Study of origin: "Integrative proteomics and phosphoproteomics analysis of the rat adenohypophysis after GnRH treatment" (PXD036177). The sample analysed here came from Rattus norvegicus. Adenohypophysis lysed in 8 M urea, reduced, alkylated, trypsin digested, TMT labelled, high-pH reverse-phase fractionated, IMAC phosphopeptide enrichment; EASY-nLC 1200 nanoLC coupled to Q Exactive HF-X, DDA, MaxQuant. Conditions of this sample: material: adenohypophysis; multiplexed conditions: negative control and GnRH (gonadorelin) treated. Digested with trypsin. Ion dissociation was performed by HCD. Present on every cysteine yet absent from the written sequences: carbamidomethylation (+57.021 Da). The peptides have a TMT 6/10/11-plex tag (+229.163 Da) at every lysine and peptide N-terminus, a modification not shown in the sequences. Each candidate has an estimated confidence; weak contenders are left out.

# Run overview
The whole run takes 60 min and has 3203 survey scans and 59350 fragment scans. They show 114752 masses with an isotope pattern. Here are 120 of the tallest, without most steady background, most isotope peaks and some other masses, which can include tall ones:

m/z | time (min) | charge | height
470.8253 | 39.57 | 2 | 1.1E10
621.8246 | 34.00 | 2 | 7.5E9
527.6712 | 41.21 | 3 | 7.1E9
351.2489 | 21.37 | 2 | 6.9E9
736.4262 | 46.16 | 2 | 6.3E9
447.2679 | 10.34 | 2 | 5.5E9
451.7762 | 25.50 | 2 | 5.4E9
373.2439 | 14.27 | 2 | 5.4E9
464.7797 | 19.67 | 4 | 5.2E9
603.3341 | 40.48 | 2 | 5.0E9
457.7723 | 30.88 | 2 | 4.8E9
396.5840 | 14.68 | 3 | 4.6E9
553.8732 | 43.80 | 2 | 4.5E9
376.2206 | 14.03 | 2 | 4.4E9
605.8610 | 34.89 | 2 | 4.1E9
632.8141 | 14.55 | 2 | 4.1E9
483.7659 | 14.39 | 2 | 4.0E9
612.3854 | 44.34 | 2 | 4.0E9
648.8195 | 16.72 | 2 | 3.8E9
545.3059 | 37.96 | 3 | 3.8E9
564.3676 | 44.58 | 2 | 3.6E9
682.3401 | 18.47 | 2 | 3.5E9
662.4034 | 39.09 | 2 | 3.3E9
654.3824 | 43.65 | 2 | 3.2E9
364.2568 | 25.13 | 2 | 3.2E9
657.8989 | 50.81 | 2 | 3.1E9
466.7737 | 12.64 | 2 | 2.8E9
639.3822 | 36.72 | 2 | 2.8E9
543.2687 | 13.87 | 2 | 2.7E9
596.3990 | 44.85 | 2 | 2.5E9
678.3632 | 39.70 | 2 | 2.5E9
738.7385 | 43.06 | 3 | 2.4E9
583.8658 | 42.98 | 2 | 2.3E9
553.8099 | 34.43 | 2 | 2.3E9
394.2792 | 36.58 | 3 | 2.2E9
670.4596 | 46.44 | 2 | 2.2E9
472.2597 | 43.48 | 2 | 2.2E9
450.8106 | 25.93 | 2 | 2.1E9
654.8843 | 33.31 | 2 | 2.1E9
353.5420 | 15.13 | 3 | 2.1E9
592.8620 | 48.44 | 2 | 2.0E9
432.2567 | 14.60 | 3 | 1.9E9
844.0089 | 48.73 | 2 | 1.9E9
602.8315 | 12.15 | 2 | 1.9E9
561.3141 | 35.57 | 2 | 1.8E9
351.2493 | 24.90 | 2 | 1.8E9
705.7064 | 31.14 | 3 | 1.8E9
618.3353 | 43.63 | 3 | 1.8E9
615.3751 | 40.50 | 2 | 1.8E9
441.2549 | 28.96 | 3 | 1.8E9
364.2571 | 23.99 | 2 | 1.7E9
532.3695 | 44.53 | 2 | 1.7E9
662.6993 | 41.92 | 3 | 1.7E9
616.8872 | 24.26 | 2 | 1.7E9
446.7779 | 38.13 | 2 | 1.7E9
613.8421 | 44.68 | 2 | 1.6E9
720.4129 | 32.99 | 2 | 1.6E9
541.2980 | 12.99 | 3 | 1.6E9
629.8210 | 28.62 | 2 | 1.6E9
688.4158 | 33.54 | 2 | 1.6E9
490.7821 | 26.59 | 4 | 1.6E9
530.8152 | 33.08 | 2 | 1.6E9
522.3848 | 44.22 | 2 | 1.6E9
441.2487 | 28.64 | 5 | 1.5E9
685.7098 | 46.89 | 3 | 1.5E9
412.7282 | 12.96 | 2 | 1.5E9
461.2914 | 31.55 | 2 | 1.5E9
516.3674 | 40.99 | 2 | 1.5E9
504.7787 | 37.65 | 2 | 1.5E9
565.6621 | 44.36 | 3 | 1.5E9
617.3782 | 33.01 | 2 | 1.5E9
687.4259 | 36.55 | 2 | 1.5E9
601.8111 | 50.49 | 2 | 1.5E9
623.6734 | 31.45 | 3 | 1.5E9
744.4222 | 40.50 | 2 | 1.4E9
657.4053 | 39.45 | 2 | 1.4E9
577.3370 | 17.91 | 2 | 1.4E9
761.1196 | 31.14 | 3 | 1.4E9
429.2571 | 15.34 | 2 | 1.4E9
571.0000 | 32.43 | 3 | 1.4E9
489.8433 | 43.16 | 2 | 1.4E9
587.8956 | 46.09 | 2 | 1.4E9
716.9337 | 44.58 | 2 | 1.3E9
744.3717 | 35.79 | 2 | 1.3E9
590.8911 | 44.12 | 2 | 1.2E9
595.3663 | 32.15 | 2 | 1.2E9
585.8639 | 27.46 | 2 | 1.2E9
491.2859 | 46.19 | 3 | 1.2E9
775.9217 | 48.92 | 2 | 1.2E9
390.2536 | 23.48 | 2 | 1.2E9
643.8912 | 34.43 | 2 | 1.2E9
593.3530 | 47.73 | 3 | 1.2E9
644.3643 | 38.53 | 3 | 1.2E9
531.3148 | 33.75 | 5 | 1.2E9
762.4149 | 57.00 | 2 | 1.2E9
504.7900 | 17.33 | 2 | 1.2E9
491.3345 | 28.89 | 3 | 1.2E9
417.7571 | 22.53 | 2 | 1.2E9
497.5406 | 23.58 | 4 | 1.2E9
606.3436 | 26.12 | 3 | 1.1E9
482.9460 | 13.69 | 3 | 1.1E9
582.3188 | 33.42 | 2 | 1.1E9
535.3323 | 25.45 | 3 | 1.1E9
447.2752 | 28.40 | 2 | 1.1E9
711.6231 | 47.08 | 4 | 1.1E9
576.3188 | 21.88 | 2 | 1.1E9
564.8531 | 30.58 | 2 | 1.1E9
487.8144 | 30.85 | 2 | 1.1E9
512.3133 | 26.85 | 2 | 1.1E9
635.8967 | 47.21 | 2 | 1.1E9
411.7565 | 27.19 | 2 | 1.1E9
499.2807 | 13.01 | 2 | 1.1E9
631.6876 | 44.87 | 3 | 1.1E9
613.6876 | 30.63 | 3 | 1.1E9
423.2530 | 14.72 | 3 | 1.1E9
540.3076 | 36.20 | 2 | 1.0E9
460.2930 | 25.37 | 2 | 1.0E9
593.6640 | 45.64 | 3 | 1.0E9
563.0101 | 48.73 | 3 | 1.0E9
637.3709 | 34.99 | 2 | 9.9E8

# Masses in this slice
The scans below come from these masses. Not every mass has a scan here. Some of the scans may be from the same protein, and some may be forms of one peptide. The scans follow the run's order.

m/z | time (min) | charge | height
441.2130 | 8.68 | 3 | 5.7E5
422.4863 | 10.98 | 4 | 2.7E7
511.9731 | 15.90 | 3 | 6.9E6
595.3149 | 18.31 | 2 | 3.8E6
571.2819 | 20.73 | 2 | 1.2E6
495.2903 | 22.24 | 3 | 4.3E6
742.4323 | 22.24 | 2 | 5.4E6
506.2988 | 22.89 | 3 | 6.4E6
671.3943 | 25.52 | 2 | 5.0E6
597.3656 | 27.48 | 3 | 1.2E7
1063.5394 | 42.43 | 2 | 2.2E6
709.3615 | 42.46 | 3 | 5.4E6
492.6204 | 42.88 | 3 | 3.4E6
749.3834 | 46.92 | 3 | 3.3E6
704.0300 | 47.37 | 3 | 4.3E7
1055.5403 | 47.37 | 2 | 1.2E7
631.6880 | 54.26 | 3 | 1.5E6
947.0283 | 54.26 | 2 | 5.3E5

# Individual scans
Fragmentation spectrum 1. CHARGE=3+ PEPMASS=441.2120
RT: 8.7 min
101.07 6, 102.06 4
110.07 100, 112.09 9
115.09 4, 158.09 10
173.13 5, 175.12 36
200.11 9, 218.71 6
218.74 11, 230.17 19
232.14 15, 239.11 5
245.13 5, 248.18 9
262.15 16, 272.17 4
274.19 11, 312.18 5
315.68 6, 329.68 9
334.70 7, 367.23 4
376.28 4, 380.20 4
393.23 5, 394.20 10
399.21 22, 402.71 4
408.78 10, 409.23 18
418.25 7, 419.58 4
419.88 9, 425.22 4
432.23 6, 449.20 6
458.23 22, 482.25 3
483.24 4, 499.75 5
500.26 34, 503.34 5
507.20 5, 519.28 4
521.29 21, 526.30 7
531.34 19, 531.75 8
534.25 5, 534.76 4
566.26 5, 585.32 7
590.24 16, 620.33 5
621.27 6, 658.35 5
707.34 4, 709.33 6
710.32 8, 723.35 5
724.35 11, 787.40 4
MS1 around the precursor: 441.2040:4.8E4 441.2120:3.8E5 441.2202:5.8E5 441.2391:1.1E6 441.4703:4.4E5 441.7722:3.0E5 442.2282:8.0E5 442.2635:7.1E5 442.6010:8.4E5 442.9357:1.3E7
Best match: TSLHM[Oxidation]CDGR
Chance of being right: 0.99
Assigned peaks:
y1	175.12
y2	232.14
y4	507.20
b2	418.25
b3	531.34
b4(2+)	334.70
y1-NH3	158.09
y5-CH4SO	590.24
b5-H2O(2+)	399.21
a3	503.34
precursor-CH4SO(3+)	419.88
immonium H	110.07
immonium R-NH3	112.09
intact tag	230.17

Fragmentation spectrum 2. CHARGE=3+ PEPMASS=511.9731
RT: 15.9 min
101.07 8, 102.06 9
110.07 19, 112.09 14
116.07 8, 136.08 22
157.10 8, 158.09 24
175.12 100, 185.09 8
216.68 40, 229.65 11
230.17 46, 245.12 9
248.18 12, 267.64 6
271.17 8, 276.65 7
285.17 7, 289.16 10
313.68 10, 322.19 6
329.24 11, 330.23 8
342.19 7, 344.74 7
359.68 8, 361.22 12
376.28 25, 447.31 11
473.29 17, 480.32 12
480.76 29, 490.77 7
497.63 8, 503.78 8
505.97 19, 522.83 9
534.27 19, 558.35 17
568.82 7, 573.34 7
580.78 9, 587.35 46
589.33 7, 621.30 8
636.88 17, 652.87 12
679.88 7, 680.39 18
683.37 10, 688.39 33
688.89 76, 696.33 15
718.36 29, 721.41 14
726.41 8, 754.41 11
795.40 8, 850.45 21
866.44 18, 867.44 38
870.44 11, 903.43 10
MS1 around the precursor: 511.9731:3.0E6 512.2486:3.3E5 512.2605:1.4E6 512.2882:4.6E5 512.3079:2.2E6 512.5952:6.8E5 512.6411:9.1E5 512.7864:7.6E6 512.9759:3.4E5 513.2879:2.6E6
Best match: TKQEVEVSR
Chance of being right: 0.99
Assigned peaks:
y1	175.12
y3	361.22
y5	589.33
b2(2+)	344.74
b4(2+)	473.29
b5(2+)	522.83
b6(2+)	587.35
b7(2+)	636.88
b8(2+)	680.39
y1-NH3	158.09
y2-NH3	245.12
precursor-H2O(3+)	505.97
immonium Q	101.07
immonium E	102.06
immonium R-NH3	112.09
intact tag	230.17

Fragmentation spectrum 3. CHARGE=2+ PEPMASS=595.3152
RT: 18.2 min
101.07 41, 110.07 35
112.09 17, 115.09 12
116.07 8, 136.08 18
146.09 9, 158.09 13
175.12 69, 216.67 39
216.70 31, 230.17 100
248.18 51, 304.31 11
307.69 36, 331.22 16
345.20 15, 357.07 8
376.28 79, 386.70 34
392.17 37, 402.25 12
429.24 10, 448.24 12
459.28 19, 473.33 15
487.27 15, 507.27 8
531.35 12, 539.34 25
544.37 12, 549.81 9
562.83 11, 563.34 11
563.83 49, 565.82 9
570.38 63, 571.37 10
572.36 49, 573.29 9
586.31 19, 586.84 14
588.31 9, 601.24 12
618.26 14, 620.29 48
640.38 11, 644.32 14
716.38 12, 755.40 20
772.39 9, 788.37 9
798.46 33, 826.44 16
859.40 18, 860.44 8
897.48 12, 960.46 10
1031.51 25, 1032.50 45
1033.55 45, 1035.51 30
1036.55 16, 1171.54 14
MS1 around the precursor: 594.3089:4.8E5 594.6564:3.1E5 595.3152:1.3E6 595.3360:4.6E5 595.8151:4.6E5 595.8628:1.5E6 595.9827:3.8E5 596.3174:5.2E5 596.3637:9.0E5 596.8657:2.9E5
Best match: TAGLPEGCR
Chance of being right: 0.99
Assigned peaks:
y1	175.12
y3	392.17
y5	618.26
y7	788.37
y8	859.40
b1	331.22
b2	402.25
b3	459.28
b4	572.36
b6	798.46
y1-NH3	158.09
y5-NH3	601.24
a4	544.37
precursor-H2O(2+)	586.31
immonium R-NH3	112.09
intact tag	230.17

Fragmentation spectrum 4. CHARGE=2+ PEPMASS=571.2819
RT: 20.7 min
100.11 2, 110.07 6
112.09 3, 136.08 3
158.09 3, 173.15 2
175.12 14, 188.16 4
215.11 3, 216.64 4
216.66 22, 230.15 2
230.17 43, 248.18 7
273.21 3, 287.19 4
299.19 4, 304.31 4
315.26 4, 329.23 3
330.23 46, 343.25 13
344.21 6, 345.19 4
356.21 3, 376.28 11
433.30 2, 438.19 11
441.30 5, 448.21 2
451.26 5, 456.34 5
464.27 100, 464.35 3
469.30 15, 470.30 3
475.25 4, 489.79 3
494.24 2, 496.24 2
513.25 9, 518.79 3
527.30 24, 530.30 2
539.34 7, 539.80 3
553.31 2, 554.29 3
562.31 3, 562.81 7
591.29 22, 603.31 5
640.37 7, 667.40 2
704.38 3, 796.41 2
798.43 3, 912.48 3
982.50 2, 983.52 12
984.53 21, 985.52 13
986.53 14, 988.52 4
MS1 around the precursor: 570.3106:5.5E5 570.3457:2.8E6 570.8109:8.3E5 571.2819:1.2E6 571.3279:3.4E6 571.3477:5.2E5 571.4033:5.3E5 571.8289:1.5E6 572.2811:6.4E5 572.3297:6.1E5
Best match: none found

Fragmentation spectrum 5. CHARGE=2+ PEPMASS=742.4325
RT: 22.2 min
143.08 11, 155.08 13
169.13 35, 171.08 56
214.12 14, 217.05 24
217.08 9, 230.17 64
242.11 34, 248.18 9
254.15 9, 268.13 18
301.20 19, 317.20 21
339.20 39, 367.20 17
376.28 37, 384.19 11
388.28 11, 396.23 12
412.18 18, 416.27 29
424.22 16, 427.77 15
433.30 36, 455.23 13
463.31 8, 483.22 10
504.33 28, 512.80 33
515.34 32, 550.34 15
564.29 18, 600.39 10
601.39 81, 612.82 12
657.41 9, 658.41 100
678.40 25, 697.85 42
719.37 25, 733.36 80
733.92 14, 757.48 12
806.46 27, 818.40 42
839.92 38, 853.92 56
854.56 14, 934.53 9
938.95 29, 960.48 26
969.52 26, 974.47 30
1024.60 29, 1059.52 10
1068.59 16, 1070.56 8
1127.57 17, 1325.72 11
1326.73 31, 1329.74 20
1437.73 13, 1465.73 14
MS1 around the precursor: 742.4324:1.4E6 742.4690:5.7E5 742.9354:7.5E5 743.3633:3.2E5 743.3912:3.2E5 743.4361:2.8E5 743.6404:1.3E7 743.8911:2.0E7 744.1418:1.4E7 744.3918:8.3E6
Best match: SVVYQQSSK
Chance of being right: 0.99
Assigned peaks:
y1	376.28
y2	463.31
y3	550.34
y6	969.52
y7	1068.59
b1	317.20
b2	416.27
b3	515.34
b4	678.40
b5	806.46
b6	934.53
a2	388.28
precursor-NH3(2+)	733.92
intact tag	230.17

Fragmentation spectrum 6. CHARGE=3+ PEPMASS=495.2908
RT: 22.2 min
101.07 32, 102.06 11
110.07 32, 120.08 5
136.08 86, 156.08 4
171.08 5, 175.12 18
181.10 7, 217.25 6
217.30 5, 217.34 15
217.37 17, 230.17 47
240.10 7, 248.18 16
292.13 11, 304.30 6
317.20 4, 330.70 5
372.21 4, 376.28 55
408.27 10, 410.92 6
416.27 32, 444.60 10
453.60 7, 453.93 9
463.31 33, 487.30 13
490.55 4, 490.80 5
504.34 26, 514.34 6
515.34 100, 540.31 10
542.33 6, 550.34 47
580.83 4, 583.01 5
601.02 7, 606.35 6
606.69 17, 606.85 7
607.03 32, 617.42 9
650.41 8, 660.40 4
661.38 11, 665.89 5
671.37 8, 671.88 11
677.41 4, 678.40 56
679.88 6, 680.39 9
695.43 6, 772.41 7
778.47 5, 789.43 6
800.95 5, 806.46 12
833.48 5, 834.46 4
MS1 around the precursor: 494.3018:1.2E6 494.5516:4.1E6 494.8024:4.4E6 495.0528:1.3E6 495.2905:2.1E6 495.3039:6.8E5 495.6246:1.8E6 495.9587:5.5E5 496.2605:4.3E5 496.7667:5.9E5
Same neutral mass as scan 5, in a different charge state and at about the same time. Shared peaks include scan 5's b1, b2, b3, b4, b5, y1, y2 and y3.
Best match: SVVYQQSSK
Chance of being right: 0.99
Assigned peaks:
y1	376.28
y2	463.31
y3	550.34
b1	317.20
b2	416.27
b3	515.34
b4	678.40
b5	806.46
y4-NH3	661.38
y4-H2O(2+)	330.70
b4-H2O	660.40
a4	650.41
a5	778.47
int. YQ	292.13
immonium Q	101.07
immonium Y	136.08
intact tag	230.17

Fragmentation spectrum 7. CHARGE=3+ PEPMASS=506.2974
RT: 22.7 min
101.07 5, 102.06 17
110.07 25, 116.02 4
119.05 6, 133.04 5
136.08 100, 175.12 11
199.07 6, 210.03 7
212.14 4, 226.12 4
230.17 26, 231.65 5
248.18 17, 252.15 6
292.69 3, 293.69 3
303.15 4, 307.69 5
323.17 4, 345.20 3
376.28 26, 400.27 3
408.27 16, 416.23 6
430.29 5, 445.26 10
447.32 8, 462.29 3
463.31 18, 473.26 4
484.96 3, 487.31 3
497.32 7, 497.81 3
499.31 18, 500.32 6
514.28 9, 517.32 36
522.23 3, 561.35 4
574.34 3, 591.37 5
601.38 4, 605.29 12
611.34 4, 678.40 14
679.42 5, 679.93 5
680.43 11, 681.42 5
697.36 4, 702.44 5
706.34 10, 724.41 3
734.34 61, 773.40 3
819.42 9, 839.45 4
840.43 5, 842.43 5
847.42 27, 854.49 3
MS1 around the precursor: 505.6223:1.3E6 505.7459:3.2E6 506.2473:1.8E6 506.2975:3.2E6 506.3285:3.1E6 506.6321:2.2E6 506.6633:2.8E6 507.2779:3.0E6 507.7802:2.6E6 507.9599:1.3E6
Best match: SLSPPQSQSK
Chance of being right: 0.99
Assigned peaks:
y1	376.28
y2	463.31
y3	591.37
y4	678.40
b2	430.29
b3	517.32
y3-NH3	574.34
b3-H2O	499.31
immonium Q	101.07
intact tag	230.17

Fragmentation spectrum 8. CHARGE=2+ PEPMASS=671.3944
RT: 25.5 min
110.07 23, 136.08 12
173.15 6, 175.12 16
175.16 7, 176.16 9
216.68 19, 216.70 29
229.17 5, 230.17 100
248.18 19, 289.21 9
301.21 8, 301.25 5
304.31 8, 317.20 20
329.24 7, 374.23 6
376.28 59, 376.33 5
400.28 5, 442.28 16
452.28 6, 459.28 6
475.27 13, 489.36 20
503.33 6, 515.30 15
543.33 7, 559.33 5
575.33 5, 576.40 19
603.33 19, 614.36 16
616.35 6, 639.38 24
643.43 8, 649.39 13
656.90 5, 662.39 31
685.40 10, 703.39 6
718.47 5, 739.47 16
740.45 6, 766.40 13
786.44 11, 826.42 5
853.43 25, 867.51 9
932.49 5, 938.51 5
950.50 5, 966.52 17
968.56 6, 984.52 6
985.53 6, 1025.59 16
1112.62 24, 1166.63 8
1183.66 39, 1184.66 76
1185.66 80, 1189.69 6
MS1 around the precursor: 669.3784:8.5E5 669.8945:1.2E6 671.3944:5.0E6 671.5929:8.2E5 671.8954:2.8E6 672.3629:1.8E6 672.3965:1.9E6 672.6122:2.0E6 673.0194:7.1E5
Best match: SGTQYSLK
Chance of being right: 0.99
Assigned peaks:
y1	376.28
y2	489.36
y3	576.40
y4	739.47
y5	867.51
y6	968.56
y7	1025.59
b1	317.20
b2	374.23
b3	475.27
b4	603.33
b5	766.40
b6	853.43
b7	966.52
a1	289.21
a4	575.33
precursor-H2O(2+)	662.39
immonium Y	136.08
intact tag	230.17

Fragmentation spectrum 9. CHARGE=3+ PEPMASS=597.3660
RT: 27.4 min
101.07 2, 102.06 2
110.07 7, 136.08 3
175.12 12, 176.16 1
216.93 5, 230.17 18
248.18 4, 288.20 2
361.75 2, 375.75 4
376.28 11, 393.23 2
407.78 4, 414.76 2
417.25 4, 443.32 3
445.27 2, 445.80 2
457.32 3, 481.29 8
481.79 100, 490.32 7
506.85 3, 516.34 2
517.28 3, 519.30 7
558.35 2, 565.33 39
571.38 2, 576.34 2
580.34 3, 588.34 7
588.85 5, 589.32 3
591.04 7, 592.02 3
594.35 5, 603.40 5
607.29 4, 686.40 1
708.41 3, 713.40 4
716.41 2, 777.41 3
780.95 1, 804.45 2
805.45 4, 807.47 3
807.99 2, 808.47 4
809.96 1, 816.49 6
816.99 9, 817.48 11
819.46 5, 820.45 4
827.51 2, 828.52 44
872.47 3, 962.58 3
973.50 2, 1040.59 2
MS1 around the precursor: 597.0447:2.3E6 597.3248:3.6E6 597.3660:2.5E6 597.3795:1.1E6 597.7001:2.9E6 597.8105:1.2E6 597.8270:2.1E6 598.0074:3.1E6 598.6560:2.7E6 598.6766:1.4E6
Best match: YKPDPQINK
Chance of being right: 0.99
Assigned peaks:
y1	376.28
y2	490.32
y3	603.40
y5	828.52
y5(2+)	414.76
y7	1040.59
b1	393.23
b2(2+)	375.75
b4	962.58
b4(2+)	481.79
b6(2+)	594.35
immonium Q	101.07
immonium Y	136.08
intact tag	230.17

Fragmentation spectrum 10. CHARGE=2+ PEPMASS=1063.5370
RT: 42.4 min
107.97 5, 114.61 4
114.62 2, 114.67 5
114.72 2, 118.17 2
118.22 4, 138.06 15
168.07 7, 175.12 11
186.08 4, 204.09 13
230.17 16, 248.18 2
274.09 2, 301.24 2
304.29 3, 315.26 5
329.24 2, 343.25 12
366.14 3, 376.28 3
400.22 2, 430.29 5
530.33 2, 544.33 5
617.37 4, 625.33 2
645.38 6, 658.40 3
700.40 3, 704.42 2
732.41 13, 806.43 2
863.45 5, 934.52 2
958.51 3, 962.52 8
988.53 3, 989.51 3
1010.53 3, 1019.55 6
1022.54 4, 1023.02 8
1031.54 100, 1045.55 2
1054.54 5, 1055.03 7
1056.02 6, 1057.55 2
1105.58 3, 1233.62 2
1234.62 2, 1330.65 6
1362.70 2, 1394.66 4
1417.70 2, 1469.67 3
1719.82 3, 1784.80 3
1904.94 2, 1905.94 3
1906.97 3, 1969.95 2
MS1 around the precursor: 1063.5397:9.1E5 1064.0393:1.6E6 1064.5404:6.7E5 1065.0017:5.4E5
Best match: LSNTSPEFQEM[Oxidation]SLLER
Chance of being right: 0.99
Assigned peaks:
y1	175.12
y4	530.33
y5	617.37
y11	1394.66
b1	343.25
b2	430.29
b3	544.33
b4	645.38
b5	732.41
b7	958.51
b8	1105.58
b9	1233.62
y3-NH3	400.22
y6-CH4SO	700.40
y12-CH4SO	1417.70
y15-CH4SO	1719.82
a1	315.26
a5	704.42
precursor-CH4SO(2+)	1031.54
precursor-H2O(2+)	1054.54
precursor-NH3(2+)	1055.03
intact tag	230.17
b9 isotope	1234.62

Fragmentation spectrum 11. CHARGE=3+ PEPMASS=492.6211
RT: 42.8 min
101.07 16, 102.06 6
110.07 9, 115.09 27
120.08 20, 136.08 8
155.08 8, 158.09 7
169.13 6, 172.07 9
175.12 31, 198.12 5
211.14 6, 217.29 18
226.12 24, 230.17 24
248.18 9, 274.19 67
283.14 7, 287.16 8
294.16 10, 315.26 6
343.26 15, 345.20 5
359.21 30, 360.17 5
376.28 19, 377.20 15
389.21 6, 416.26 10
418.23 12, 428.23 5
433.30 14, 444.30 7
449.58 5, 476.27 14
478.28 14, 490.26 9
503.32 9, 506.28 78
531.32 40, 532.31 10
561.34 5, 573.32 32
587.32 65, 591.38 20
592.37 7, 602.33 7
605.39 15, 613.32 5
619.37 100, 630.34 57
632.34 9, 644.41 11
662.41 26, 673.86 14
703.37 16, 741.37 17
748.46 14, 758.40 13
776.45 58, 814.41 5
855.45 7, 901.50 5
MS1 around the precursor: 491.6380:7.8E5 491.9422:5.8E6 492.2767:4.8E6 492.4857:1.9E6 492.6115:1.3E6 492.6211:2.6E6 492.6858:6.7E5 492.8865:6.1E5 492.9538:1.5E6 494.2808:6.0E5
Best match: IYVGNLPTDVR
Chance of being right: 0.99
Assigned peaks:
y1	175.12
y2	274.19
y3	389.21
y4	490.26
y5	587.32
y5(2+)	294.16
b1	343.26
b3	605.39
b4	662.41
b5	776.45
y1-NH3	158.09
b4-H2O	644.41
a1	315.26
a5	748.46
immonium Y	136.08
intact tag	230.17
Likely co-fragmented peptide: EFLPQGPVAMR (3+), giving y3 377.20, y4 476.27, y5 573.32, b3 619.37, y6 630.34, y7 758.40, y8 855.45, b6 901.50

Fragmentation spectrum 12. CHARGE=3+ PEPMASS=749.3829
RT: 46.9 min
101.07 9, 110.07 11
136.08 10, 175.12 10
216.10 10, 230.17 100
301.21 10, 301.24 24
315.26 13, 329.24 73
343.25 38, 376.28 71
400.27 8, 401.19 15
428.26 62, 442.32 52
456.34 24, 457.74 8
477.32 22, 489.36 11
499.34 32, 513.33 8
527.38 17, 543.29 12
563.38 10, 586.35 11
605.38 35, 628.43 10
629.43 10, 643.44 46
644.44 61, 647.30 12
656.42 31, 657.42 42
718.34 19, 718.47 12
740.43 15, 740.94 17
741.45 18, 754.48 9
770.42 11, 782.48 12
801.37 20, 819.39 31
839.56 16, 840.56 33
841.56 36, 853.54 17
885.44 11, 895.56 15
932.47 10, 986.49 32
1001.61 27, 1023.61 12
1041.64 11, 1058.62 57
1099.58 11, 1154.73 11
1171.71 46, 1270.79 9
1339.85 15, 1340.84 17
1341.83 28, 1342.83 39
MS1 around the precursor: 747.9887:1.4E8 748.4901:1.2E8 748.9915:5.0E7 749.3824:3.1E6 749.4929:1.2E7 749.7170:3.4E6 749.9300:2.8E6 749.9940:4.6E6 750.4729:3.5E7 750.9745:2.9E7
Best match: ACADATLSQITN[Deamidated]NIDPVGR
Chance of being right: 0.90
Lower-ranked matches: ACADATLSQITNN[Deamidated]IDPVGR 0.05
Assigned peaks under the best match:
y1	175.12
y4	428.26
y5	543.29
y7	770.42
y8	885.44
y9	986.49
y10	1099.58
b1	301.21
b4	647.30
b5	718.34
b6	819.39
b7	932.47
b6-H2O	801.37
immonium Q	101.07
intact tag	230.17

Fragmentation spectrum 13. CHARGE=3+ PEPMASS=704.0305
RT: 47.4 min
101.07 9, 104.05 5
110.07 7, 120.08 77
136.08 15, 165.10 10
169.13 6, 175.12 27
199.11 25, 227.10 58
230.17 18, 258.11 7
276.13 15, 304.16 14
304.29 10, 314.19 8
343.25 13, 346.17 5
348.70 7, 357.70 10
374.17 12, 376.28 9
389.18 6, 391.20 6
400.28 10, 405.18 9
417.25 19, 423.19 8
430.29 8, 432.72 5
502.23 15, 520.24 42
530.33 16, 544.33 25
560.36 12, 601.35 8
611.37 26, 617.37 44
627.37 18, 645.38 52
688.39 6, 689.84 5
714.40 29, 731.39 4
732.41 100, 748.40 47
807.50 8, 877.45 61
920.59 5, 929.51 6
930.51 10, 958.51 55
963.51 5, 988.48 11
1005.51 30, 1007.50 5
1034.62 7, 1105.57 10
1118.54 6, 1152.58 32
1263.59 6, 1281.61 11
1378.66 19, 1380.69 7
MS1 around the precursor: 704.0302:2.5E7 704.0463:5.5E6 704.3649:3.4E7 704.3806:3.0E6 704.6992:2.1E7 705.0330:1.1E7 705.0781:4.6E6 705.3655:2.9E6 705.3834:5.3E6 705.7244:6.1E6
Relative to scan 10, the neutral mass is about 15.99 Da lighter. Recurring here: that scan's b3, b4, b5, b7, b8, y1, y4 and y5. Moved by the same mass: scan 10's y11 to 1378.66.
Best match: LSNTSPEFQEMSLLER
Chance of being right: 0.99
Assigned peaks:
y1	175.12
y2	304.16
y3	417.25
y4	530.33
y5	617.37
y6	748.40
y7	877.45
y8	1005.51
y9	1152.58
y10	1281.61
y11	1378.66
y11(2+)	689.84
b1	343.25
b2	430.29
b3	544.33
b4	645.38
b5	732.41
b7	958.51
b8	1105.57
y8-NH3	988.48
b4-H2O	627.37
b5-H2O	714.40
a7	930.51
int. PE-CO	199.11
int. PE	227.10
int. QE	258.11
int. FQ	276.13
int. PEF	374.17
int. EFQ	405.18
int. PEFQ	502.23
immonium Q	101.07
immonium M	104.05
immonium F	120.08
intact tag	230.17

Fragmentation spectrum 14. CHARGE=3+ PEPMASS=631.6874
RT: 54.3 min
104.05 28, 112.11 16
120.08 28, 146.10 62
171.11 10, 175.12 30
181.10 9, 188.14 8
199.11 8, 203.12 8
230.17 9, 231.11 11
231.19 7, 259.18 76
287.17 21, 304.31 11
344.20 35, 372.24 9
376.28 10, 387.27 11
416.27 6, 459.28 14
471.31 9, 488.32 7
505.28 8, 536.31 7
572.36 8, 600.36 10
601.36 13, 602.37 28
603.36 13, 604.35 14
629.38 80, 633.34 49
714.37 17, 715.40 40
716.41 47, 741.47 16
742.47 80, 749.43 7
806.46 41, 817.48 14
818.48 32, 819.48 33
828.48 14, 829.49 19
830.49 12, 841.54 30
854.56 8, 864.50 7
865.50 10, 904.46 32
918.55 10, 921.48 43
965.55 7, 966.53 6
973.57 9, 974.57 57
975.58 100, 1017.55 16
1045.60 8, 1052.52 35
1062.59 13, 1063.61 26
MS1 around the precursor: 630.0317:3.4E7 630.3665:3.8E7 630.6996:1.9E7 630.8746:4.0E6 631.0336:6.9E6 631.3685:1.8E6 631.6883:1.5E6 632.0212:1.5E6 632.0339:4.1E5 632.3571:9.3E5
Best match: TQLGLVMDGFNSLLR
Chance of being right: 0.99
Assigned peaks:
y1	175.12
y4	488.32
y5	602.37
y6	749.43
y7	806.46
y8	921.48
y9	1052.52
b2	459.28
b3	572.36
b4	629.38
b5	742.47
b6	841.54
y8-NH3	904.46
immonium M	104.05
immonium F	120.08
intact tag	230.17

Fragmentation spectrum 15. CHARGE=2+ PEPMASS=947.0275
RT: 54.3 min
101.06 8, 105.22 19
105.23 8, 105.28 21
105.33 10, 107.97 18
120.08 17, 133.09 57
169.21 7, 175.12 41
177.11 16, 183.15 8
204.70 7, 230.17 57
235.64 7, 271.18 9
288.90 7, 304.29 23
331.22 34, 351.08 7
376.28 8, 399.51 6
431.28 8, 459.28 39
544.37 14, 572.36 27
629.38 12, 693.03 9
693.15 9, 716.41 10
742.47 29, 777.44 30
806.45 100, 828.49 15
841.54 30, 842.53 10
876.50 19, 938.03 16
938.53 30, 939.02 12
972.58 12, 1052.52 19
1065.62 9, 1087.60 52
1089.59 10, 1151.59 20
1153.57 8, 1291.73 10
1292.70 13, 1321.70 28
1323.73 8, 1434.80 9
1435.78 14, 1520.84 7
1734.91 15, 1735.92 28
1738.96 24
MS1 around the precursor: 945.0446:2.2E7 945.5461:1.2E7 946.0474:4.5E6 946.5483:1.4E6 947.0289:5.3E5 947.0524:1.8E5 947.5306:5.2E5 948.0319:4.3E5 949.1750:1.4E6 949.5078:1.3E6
The same neutral mass as scan 14, at another charge and at about the same time. Recurring here: scan 14's b2, b3, b4, b5, b6, y1, y7 and y9.
Best match: TQLGLVMDGFNSLLR
Chance of being right: 0.99
Assigned peaks:
y1	175.12
y7	806.45
y9	1052.52
y10	1151.59
y12	1321.70
y13	1434.80
b1	331.22
b2	459.28
b3	572.36
b4	629.38
b5	742.47
b6	841.54
b7	972.58
b8	1087.60
y2-NH3	271.18
a2	431.28
a3	544.37
precursor-H2O(2+)	938.03
precursor-NH3(2+)	938.53
immonium F	120.08
intact tag	230.17

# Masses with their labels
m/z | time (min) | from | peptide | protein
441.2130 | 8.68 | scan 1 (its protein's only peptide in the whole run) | TSLHM[Oxidation]CDGR | Hs6st3 (rests on one peptide)
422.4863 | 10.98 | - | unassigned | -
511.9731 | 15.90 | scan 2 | TKQEVEVSR | Usp10
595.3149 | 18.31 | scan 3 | TAGLPEGCR | Usp10
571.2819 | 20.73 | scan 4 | unassigned | -
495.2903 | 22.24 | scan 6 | SVVYQQSSK | Usp10
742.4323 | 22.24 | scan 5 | SVVYQQSSK | Usp10
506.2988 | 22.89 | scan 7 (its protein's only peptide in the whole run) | SLSPPQSQSK | Baiap2 (rests on one peptide)
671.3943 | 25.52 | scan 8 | SGTQYSLK | LOC500183 protein (Q4KM66)
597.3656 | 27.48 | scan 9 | YKPDPQINK | Sacm1l
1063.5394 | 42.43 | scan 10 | LSNTSPEFQEM[Oxidation]SLLER | Sacm1l
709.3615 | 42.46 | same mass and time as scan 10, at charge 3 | LSNTSPEFQEM[Oxidation]SLLER | Sacm1l
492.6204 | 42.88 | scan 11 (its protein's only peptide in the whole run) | IYVGNLPTDVR | Srsf9 (rests on one peptide)
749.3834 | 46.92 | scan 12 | ACADATLSQITN[Deamidated]NIDPVGR (site uncertain) | Gnb1
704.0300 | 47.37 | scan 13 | LSNTSPEFQEMSLLER | Sacm1l
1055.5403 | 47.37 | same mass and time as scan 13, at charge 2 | LSNTSPEFQEMSLLER | Sacm1l
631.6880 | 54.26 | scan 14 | TQLGLVMDGFNSLLR | Sacm1l
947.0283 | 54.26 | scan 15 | TQLGLVMDGFNSLLR | Sacm1l

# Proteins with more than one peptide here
- Scans 2, 3, 5 and 6: 3 peptides of Ubiquitin carboxyl-terminal hydrolase 10 (Usp10, Q3KR59). These scans cover residues 236-244, 608-616 and 659-667 of its 794 residues.
- Scans 9, 10, 13, 14 and 15: 3 peptides of Phosphatidylinositol-3-phosphatase SAC1 (Sacm1l, Q9ES21). These scans cover residues 146-161, 272-280 and 466-480 of its 587 residues.